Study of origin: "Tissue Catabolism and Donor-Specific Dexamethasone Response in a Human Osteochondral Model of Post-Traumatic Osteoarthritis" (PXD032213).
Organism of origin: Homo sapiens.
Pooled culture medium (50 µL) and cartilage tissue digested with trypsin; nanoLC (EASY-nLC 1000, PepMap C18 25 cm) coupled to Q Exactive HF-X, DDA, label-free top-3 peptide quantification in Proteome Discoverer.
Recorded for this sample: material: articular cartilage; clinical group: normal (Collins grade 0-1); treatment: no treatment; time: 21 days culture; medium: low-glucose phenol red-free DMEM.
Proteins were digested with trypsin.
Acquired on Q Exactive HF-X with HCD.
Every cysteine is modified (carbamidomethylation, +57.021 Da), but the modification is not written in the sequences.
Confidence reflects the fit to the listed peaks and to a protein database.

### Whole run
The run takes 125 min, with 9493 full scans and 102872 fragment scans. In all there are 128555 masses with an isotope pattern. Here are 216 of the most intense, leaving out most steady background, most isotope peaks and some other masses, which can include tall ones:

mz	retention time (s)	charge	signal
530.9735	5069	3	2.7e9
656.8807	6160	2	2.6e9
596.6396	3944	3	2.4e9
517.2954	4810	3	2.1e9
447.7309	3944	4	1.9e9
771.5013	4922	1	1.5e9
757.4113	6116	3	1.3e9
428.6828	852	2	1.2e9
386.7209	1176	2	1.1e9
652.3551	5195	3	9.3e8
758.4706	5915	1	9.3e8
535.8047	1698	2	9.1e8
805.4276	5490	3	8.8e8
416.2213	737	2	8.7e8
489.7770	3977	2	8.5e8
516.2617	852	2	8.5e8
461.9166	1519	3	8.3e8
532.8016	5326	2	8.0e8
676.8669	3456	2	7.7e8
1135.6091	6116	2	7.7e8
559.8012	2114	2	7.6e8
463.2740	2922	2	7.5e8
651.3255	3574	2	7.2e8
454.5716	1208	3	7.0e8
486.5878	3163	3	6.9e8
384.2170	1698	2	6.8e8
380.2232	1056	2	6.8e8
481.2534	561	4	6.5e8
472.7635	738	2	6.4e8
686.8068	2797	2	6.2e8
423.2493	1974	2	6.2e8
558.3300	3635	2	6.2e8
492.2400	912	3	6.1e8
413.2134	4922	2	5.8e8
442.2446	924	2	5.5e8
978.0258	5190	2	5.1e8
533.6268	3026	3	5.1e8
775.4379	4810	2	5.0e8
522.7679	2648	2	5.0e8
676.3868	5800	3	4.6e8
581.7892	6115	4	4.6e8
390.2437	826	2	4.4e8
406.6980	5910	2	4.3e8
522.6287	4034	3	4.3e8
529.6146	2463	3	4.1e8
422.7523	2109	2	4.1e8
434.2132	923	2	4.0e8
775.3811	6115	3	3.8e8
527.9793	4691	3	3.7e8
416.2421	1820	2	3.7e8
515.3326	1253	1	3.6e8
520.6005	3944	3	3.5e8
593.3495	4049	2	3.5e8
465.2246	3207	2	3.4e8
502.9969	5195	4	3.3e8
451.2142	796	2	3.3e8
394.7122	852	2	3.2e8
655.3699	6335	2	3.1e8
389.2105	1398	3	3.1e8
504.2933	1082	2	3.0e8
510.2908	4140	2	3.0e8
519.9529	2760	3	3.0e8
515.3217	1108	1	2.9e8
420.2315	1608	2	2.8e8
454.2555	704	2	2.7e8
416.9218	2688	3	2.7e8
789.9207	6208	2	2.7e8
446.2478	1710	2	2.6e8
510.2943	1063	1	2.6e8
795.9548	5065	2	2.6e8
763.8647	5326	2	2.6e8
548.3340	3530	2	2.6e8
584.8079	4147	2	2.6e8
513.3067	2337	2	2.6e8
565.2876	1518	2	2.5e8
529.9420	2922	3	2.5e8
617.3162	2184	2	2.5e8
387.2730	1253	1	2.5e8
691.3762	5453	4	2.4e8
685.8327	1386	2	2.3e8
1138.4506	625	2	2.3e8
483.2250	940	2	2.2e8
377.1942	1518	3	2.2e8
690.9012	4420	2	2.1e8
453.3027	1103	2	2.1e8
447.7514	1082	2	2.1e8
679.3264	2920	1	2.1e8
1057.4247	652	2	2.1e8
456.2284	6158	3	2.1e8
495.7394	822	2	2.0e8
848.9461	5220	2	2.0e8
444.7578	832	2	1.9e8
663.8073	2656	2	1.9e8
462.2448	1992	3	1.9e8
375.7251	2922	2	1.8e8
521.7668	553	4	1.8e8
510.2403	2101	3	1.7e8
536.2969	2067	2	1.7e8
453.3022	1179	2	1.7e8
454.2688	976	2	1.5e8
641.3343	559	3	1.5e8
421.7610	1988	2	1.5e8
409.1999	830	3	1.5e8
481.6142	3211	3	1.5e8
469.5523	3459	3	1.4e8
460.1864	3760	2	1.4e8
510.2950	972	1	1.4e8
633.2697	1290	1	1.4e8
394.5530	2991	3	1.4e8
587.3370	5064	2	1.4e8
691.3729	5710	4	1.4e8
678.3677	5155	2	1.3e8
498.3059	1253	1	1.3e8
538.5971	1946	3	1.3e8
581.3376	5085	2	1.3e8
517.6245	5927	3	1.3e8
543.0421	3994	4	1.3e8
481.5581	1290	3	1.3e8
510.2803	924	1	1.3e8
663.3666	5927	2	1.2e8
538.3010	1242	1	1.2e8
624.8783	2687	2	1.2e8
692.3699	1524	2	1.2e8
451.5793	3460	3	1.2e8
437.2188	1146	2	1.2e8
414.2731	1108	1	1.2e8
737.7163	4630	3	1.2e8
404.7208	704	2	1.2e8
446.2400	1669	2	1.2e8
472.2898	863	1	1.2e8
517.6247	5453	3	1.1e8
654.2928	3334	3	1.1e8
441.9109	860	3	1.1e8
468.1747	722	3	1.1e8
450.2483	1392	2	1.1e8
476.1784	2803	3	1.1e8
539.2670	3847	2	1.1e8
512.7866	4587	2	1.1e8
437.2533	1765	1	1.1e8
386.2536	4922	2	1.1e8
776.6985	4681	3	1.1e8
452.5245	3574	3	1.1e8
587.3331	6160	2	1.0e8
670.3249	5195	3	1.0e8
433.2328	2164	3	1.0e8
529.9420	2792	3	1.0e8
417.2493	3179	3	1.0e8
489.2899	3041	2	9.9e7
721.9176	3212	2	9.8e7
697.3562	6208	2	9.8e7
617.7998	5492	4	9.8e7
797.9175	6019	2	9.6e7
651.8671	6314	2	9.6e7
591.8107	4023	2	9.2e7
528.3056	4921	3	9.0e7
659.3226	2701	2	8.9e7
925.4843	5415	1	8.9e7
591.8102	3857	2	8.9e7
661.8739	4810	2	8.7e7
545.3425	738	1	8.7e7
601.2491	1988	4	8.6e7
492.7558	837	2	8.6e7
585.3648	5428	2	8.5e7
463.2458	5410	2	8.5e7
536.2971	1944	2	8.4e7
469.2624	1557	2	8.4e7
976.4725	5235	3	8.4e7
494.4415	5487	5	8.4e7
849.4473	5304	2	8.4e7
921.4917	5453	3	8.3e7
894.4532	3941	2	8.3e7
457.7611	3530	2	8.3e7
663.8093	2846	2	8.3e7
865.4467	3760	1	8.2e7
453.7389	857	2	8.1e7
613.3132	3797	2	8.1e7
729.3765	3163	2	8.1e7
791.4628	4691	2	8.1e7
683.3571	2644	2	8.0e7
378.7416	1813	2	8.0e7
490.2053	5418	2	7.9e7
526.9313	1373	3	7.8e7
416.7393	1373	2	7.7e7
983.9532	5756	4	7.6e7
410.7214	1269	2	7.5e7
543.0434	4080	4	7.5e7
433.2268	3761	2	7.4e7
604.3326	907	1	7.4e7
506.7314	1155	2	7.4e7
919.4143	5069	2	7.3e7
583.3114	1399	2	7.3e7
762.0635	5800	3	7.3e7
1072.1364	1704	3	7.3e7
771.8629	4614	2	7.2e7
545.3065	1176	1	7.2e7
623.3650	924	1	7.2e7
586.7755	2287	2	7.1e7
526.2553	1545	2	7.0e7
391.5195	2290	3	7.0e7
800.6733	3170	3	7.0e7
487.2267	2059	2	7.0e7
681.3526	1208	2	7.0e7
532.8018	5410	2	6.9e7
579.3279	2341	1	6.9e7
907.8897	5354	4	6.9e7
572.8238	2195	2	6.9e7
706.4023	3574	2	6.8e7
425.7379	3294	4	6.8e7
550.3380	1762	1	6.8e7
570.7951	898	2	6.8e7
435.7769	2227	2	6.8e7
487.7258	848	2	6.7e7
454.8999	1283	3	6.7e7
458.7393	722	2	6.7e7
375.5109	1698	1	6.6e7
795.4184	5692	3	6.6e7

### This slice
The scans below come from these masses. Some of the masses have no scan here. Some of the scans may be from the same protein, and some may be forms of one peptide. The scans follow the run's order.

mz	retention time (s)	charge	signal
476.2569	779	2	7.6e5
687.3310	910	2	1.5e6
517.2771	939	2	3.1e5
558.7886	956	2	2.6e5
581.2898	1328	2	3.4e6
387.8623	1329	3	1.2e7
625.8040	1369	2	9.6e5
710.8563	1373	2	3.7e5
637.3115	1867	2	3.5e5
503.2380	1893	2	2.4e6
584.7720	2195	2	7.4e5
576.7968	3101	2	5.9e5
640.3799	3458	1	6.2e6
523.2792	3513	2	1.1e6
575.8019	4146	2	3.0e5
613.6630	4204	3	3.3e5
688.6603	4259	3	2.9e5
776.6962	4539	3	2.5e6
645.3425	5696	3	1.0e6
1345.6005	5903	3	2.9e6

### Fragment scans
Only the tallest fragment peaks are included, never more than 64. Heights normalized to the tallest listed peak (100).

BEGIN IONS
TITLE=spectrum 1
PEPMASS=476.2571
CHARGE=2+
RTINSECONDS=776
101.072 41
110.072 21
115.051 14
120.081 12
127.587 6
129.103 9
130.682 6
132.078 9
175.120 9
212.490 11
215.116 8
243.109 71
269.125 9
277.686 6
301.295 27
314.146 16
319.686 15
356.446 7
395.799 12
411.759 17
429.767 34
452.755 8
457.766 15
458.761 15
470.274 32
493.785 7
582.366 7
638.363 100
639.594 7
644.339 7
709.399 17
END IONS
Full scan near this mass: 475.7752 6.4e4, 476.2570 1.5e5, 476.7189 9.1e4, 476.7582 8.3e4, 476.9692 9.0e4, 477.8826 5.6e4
Peptide: GGQAPAPPTR
Match confidence: near certain
Peak annotations: y1 175.120 | y4 470.274 | y6 638.363 | y6^2+ 319.686 | y7 709.399 | b2 115.051 | b3 243.109 | b4 314.146 | a3 215.116 | imm(Q) 101.072

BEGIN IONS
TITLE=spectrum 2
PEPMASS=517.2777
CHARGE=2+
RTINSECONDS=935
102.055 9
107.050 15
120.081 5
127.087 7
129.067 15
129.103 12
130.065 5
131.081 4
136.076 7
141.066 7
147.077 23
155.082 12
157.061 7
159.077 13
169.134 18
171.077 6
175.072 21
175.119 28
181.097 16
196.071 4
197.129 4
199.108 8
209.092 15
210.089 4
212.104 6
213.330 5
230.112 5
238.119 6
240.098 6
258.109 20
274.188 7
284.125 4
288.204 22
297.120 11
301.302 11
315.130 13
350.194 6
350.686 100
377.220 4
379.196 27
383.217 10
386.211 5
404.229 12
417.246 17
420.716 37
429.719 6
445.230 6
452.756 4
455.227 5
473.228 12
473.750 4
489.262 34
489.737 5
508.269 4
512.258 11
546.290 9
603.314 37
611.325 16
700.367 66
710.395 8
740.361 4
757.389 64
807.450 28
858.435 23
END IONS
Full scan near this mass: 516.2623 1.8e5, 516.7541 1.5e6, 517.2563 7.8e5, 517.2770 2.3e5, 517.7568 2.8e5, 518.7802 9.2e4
Peptide: EPPVVEHAR
Match confidence: near certain
Peak annotations: y1 175.119 | y3 383.217 | y4 512.258 | y5 611.325 | y6 710.395 | y7 807.450 | y7^2+ 404.229 | y8^2+ 452.756 | b2-H2O 209.092 | a1 102.055 | a2 199.108 | precursor-H2O^2+ 508.269

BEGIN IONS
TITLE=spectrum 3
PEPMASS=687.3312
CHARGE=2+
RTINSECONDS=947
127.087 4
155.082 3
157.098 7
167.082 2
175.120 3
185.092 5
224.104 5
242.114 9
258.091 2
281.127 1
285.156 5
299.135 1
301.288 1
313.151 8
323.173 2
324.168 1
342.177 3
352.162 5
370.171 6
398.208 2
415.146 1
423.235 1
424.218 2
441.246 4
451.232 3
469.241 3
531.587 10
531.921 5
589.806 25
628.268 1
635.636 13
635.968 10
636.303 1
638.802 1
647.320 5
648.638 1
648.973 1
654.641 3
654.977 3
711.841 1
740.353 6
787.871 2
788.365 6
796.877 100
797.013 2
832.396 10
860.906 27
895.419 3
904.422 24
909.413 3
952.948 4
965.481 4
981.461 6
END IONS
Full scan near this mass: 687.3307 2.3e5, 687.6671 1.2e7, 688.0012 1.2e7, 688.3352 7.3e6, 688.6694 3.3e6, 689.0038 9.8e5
Peptide: PCVGDKDSSPGVR
Match confidence: toss-up
Peak annotations: y1 175.120 | y8^2+ 423.235 | y12^2+ 638.802 | b2 258.091

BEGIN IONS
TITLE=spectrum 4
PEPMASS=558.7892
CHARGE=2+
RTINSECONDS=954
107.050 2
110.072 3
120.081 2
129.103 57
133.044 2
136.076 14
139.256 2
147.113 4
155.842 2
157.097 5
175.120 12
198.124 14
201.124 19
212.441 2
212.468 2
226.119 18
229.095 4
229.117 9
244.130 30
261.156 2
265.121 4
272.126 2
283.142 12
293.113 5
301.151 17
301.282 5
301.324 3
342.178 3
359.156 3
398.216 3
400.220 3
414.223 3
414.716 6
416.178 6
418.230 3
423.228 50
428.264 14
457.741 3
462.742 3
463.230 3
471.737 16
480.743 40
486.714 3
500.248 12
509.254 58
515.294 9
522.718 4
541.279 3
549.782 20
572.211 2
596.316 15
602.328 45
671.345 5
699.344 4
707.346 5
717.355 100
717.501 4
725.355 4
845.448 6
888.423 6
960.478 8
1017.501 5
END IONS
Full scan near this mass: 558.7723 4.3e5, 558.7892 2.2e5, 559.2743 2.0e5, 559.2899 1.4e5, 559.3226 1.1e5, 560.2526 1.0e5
Peptide: VGDKDSSPGVR
Match confidence: near certain
Peak annotations: y1 175.120 | y4 428.264 | y5 515.294 | y6 602.328 | y7 717.355 | y8 845.448 | y8^2+ 423.228 | y9 960.478 | y9^2+ 480.743 | y10 1017.501 | y10^2+ 509.254 | b2 157.097 | b3 272.126 | b4 400.220 | b10^2+ 471.737 | y7-H2O 699.344 | y8-H2O^2+ 414.223 | y8-NH3^2+ 414.716 | y10-H2O^2+ 500.248 | a2 129.103 | a3 244.130 | precursor-H2O^2+ 549.782 | int. GDK 301.151 | int. DKD 359.156 | int. GDKD 416.178

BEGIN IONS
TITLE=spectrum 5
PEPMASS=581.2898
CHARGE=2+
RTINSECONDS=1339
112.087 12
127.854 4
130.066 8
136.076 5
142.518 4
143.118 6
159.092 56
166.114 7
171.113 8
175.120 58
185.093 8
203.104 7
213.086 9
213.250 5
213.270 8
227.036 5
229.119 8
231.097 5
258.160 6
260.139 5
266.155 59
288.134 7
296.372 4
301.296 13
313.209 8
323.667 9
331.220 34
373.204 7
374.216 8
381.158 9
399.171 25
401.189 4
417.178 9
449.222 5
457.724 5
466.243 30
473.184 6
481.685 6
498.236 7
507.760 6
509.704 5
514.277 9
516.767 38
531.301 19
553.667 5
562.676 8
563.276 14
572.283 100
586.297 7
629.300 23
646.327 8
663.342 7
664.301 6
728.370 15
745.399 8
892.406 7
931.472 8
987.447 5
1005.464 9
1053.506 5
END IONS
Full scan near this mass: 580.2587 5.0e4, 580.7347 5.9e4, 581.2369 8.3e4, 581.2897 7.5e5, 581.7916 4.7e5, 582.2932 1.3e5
Peptide: ETWVDAERR
Match confidence: near certain
Peak annotations: y1 175.120 | y2 331.220 | y4 531.301 | y4^2+ 266.155 | y5 646.327 | y5^2+ 323.667 | y6 745.399 | y6^2+ 373.204 | y7 931.472 | y7^2+ 466.243 | y8^2+ 516.767 | b2 231.097 | b3 417.178 | b8 987.447 | y2-H2O 313.209 | y4-NH3 514.277 | y5-NH3 629.300 | y6-NH3 728.370 | y7-NH3^2+ 457.724 | y8-H2O^2+ 507.760 | b2-H2O 213.086 | b3-H2O 399.171 | b4-H2O 498.236 | a2 203.104 | precursor-H2O^2+ 572.283 | int. TW-CO 260.139 | int. TW 288.134 | imm(R-NH3) 112.087 | imm(W) 159.092

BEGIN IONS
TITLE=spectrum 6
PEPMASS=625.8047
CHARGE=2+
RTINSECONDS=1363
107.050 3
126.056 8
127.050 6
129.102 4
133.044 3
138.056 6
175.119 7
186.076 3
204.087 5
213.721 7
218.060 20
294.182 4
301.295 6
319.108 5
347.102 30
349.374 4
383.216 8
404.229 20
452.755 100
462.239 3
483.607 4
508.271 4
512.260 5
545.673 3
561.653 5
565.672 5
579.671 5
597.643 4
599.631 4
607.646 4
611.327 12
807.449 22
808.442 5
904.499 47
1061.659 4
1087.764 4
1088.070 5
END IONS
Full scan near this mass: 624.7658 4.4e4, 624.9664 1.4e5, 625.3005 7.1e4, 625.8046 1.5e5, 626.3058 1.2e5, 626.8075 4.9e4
Relative to scan 2, the neutral mass is about 217.05 Da heavier. Shared peaks include that scan's y1, y3, y4, y5, y7, y7^2+ and y8^2+.
Peptide: CGEPPVVEHAR
Match confidence: near certain
Peak annotations: y1 175.119 | y3 383.216 | y4 512.260 | y5 611.327 | y7 807.449 | y7^2+ 404.229 | y8 904.499 | y8^2+ 452.755 | b2 218.060 | b3 347.102 | y9-H2O^2+ 508.271 | a1 133.044 | a3 319.108 | int. PPV 294.182

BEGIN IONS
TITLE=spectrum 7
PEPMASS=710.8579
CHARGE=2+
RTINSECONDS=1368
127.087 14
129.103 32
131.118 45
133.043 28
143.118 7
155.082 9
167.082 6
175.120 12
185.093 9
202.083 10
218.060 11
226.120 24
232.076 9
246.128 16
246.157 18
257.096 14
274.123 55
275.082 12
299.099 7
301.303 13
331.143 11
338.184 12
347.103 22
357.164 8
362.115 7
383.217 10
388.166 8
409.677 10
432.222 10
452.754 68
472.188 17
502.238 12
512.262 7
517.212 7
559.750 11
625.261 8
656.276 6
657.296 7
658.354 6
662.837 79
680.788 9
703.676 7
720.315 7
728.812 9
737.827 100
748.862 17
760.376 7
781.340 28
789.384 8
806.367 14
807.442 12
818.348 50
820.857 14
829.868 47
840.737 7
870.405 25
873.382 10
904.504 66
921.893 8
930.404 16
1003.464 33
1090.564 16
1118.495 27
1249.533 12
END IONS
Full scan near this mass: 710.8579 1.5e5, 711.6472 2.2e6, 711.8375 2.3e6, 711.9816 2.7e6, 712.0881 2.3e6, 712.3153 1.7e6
Against scan 6, this peptide measures about 170.11 Da heavier. Recurring here: scan 6's y1, y3, y4, y7, y8 and y8^2+. Shifted by that mass: scan 6's b2 to 388.166 (b4 here), b3 to 517.212 (b5 here).
Peptide: VACGEPPVVEHAR
Match confidence: near certain
Peak annotations: y1 175.120 | y2 246.157 | y3 383.217 | y4 512.262 | y7 807.442 | y8 904.504 | y8^2+ 452.754 | y10 1090.564 | b3 331.143 | b4 388.166 | b5 517.212 | a2 143.118 | imm(C(cam)) 133.043

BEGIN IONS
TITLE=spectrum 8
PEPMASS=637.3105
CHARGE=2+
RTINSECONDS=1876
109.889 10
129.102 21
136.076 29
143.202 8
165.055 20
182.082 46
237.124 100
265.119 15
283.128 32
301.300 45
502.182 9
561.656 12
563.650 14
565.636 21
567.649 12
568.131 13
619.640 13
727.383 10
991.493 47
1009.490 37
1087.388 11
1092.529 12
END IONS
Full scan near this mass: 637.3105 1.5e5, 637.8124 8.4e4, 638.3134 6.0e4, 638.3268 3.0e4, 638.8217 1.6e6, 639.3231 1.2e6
Peptide: TYGVRPSTETY
Match confidence: likely
Peak annotations: y1 182.082 | y2 283.128 | y9 1009.490 | b2 265.119 | b9 991.493 | b10 1092.529 | a2 237.124 | imm(Y) 136.076

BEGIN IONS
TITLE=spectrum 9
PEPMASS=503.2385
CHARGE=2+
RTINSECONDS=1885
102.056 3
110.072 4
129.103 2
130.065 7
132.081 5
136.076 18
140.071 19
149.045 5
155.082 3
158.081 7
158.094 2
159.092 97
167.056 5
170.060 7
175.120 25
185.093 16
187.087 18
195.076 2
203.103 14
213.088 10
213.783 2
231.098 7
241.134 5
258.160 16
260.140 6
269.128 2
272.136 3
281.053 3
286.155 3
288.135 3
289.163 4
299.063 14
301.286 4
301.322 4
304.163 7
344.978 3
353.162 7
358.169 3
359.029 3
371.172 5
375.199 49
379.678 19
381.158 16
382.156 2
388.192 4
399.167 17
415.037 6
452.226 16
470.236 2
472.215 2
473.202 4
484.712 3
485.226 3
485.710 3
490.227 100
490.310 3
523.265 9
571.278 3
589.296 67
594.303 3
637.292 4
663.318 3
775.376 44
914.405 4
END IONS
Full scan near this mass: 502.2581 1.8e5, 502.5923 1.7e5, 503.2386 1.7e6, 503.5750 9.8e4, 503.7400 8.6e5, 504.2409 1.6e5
Compared with scan 5, the neutral mass is about 156.10 Da lighter. The peaks in common include that scan's b2 and y1. Shifted by that mass, divided by the ion's charge: that scan's y4 to 375.199 (y3 here), y5 to 490.227 (y4 here), y6 to 589.296 (y5 here), y7 to 775.376 (y6 here), y7^2+ to 388.192 (y6^2+ here).
Peptide: ETWVDAER
Match confidence: near certain
Peak annotations: y1 175.120 | y2 304.163 | y3 375.199 | y4 490.227 | y5 589.296 | y6 775.376 | y6^2+ 388.192 | b2 231.098 | y1-NH3 158.094 | y2-H2O 286.155 | y4-H2O 472.215 | y4-NH3 473.202 | y6-NH3^2+ 379.678 | b2-H2O 213.088 | b3-H2O 399.167 | a1 102.056 | a2 203.103 | int. TW-CO 260.140 | int. TW 288.135 | imm(W) 159.092

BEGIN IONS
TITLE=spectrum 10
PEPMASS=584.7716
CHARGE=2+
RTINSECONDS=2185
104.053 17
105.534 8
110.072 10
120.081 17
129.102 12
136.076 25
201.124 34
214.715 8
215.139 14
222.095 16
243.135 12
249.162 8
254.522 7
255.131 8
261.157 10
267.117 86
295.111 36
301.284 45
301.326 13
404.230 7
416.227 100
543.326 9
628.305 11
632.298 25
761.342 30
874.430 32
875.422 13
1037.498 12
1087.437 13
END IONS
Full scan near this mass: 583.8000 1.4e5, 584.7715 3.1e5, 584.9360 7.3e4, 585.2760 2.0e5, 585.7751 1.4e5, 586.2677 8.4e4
Peptide: MYLETDPSGR
Match confidence: near certain
Peak annotations: y4 416.227 | y6 632.298 | y7 761.342 | y8 874.430 | y9 1037.498 | b2 295.111 | a2 267.117 | int. LE-CO 215.139 | int. LE 243.135 | imm(M) 104.053 | imm(Y) 136.076

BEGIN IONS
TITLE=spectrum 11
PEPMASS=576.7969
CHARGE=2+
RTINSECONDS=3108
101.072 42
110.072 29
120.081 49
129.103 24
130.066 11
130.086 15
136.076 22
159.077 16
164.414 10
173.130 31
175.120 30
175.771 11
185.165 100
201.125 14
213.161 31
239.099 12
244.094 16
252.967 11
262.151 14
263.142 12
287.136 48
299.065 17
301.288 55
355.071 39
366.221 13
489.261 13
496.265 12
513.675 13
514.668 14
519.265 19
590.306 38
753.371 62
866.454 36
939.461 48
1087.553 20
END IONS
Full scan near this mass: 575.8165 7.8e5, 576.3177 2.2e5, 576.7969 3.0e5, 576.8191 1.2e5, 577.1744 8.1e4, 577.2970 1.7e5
Peptide: TGQLYAAWSR
Match confidence: near certain
Peak annotations: y1 175.120 | y2 262.151 | y4 519.265 | y5 590.306 | y6 753.371 | y7 866.454 | b2 159.077 | b3 287.136 | imm(Q) 101.072 | imm(Y) 136.076

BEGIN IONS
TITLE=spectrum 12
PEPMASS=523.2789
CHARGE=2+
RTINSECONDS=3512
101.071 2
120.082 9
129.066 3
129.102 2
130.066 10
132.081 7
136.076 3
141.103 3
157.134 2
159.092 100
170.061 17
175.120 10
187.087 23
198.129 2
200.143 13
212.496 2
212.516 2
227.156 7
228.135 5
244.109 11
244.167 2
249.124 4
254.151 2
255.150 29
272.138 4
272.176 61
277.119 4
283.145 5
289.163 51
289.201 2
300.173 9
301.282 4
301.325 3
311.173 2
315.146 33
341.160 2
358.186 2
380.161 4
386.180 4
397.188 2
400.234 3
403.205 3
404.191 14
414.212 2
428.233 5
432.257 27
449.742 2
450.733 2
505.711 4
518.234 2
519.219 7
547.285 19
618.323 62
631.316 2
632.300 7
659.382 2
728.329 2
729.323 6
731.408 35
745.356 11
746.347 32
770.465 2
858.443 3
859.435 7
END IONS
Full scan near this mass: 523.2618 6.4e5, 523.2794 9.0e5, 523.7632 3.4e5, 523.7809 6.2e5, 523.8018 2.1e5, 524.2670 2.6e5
Peptide: AGWLADGSLR
Match confidence: near certain
Peak annotations: y1 175.120 | y4 432.257 | y5 547.285 | y6 618.323 | y7 731.408 | b2 129.066 | b3 315.146 | b4 428.233 | y8-NH3^2+ 450.733 | a2 101.071 | a4 400.234 | int. GW 244.109 | int. WL-CO 272.176 | int. WL 300.173 | imm(W) 159.092

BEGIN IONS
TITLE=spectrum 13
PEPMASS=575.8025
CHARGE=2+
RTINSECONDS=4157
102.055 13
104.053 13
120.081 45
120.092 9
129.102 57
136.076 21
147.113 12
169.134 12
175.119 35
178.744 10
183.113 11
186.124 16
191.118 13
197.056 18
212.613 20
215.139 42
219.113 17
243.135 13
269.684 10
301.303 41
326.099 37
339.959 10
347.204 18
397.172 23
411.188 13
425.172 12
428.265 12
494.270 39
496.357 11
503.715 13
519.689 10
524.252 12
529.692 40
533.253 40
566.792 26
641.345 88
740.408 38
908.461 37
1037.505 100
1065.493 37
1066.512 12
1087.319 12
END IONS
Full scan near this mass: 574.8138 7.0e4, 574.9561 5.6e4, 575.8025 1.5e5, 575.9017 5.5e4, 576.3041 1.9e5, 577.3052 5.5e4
Peptide: LEGE[Dehydrated]VFFATR
Match confidence: very likely
Peak annotations: y1 175.119 | y3 347.204 | y4 494.270 | y5 641.345 | y6 740.408 | y8 908.461 | y9 1037.505 | b2 243.135 | b4 411.188 | a2 215.139 | precursor-H2O^2+ 566.792 | int. FA-CO 191.118 | int. FA 219.113 | int. EGE[Dehydrated]V 397.172 | imm(E) 102.055 | imm(F) 120.081

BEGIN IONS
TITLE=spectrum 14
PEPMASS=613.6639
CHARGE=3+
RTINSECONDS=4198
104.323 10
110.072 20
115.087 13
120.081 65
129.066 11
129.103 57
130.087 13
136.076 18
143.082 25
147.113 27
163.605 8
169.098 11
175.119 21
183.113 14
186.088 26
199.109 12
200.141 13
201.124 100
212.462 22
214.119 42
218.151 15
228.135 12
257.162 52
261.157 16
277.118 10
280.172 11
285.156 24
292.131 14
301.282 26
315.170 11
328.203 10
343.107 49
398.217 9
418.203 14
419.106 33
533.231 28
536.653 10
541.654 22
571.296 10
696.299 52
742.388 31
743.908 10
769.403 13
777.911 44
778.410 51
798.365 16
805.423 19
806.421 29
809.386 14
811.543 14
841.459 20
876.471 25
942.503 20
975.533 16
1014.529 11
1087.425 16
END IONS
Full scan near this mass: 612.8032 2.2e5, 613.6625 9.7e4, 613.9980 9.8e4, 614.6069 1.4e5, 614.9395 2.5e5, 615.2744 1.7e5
Peptide: AGGVASGLNHVLTN[Deamidated]DLTAK
Match confidence: likely
Peak annotations: y1 147.113 | y2 218.151 | y8 876.471 | y9 975.533 | y14^2+ 742.388 | y15^2+ 777.911 | b2 129.066 | b3 186.088 | b4 285.156 | y1-H2O 129.103 | y1-NH3 130.087 | y2-H2O 200.141 | y2-NH3 201.124 | y15-NH3^2+ 769.403 | a4 257.162 | int. GGV 214.119 | int. GVA 228.135 | imm(H) 110.072 | y15^2+ iso1 778.410

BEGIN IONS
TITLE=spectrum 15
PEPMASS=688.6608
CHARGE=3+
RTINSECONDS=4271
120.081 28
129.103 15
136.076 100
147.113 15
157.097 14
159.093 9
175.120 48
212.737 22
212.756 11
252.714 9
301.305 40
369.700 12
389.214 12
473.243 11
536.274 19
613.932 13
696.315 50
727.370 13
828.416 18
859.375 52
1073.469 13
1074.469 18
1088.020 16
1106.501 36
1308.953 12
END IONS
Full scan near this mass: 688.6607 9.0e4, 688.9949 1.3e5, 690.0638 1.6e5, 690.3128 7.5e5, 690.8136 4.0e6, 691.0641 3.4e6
Peptide: GVRPSTETYDVYCFVDR
Match confidence: near certain
Peak annotations: y1 175.120 | y3 389.214 | y4 536.274 | y5 696.315 | y6 859.375 | y8 1073.469 | b2 157.097 | b7 727.370 | b8 828.416 | b10 1106.501 | a2 129.103 | imm(F) 120.081 | imm(Y) 136.076

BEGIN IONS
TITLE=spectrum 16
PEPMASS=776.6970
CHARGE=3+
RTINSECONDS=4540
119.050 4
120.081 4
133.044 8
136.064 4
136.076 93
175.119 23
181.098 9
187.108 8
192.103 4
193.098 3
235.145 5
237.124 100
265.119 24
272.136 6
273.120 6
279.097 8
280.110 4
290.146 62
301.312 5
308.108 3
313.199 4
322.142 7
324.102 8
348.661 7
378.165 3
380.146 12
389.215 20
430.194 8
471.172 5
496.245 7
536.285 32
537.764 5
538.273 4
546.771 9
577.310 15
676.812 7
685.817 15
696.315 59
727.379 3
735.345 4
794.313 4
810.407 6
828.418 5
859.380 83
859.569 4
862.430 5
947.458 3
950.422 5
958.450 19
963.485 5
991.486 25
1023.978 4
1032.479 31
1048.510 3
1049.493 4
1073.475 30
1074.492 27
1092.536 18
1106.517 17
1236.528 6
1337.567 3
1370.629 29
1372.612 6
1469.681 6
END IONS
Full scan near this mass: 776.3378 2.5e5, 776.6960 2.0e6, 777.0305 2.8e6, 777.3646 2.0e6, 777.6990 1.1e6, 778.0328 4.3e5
Against scan 15, this peptide measures about 264.11 Da heavier. The peaks in common include that scan's y1, y3, y4, y5, y6 and y8. Moved by the same mass: scan 15's b7 to 991.486 (b9 here), b8 to 1092.536 (b10 here), b10 to 1370.629 (b12 here).
Peptide: TYGVRPSTETYDVYCFVDR
Match confidence: near certain
Peak annotations: y1 175.119 | y2 290.146 | y3 389.215 | y4 536.285 | y5 696.315 | y5^2+ 348.661 | y6 859.380 | y6^2+ 430.194 | y7 958.450 | y8 1073.475 | y9 1236.528 | y17^2+ 1032.479 | b2 265.119 | b3 322.142 | b5 577.310 | b9 991.486 | b9^2+ 496.245 | b10 1092.536 | b10^2+ 546.771 | b12 1370.629 | b12^2+ 685.817 | b13 1469.681 | b13^2+ 735.345 | y2-H2O 272.136 | y2-NH3 273.120 | y17-NH3^2+ 1023.978 | b10-H2O^2+ 537.764 | b12-H2O^2+ 676.812 | a2 237.124 | a9 963.485 | int. YD 279.097 | int. CF-CO 280.110 | int. CF 308.108 | int. GVR 313.199 | int. YC 324.102 | int. YDV 378.165 | int. TYD 380.146 | int. YCF 471.172 | imm(F) 120.081 | imm(C(cam)) 133.044 | imm(Y) 136.076

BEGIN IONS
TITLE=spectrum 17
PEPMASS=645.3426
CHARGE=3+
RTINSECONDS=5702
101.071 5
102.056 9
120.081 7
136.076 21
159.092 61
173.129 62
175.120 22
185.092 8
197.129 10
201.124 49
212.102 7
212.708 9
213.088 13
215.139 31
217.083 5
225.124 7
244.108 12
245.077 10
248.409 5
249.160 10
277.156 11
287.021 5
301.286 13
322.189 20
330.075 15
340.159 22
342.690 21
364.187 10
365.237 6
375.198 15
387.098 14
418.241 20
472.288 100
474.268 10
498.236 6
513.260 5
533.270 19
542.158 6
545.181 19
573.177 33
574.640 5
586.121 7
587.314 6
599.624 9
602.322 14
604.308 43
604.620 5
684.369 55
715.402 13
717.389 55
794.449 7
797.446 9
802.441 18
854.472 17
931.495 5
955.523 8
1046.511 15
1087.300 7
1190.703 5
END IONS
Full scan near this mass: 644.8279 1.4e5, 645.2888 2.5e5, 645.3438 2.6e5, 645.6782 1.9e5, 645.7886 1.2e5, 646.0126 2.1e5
Peptide: TVYLYPNQTGLPDPLSR
Match confidence: near certain
Peak annotations: y1 175.120 | y4 472.288 | y5 587.314 | y6 684.369 | y6^2+ 342.690 | y7 797.446 | y8 854.472 | y9 955.523 | b2 201.124 | b3 364.187 | a2 173.129 | int. PNQ 340.159 | imm(Q) 101.071 | imm(Y) 136.076
Further peaks fit a co-eluting peptide: ELDESLQVAER, charge 2, m/z 644.83; its peaks: y3 375.198 | y4 474.268 | y5 602.322 | y7 802.441 | y9 1046.511

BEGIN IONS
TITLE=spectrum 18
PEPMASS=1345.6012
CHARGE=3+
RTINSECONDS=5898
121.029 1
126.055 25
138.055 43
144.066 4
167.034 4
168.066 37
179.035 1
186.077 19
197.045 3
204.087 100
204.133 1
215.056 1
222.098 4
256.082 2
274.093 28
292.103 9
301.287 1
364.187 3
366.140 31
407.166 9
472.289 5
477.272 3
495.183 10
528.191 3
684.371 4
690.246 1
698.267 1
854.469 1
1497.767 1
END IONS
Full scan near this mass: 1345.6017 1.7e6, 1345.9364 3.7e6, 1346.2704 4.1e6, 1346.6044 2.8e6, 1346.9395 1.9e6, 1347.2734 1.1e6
Peptide: none found

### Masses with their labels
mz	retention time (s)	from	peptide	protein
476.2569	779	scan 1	GGQAPAPPTR	SCIN
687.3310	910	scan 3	PCVGDKDSSPGVR (only a guess)	ACAN, if the peptide is right
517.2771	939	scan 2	EPPVVEHAR	ACAN
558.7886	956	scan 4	VGDKDSSPGVR	ACAN
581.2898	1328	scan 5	ETWVDAERR	ACAN
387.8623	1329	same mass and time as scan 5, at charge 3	ETWVDAERR	ACAN
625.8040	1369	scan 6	CGEPPVVEHAR	ACAN
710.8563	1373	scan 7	VACGEPPVVEHAR	ACAN
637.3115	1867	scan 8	TYGVRPSTETY (uncertain)	ACAN, if the peptide is right
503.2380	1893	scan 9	ETWVDAER	ACAN
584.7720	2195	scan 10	MYLETDPSGR	SCIN
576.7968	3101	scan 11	TGQLYAAWSR	ACAN
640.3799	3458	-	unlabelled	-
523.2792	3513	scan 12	AGWLADGSLR	ACAN
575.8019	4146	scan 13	LEGE[Dehydrated]VFFATR	ACAN
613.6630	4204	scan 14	AGGVASGLNHVLTN[Deamidated]DLTAK (uncertain)	SCIN, if the peptide is right
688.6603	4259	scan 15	GVRPSTETYDVYCFVDR	ACAN
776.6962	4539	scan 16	TYGVRPSTETYDVYCFVDR	ACAN
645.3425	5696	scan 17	TVYLYPNQTGLPDPLSR	ACAN
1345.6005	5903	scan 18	unlabelled	-

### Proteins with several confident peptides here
- Scans 1 and 10: 2 peptides of Scinderin (SCIN, Q9Y6U3). These scans cover residues 502-511 and 676-685 of its 715 residues. Scan 14 may belong here too.
- Scans 2, 4, 5, 6, 7, 9, 11, 12, 13, 15, 16 and 17: 12 peptides of Aggrecan core protein (ACAN, P16112). These scans cover residues 546-585, 608-617, 624-633, 652-668, 2339-2347 and 2445-2457 of its 2530 residues. Scans 3 and 8 may belong here too.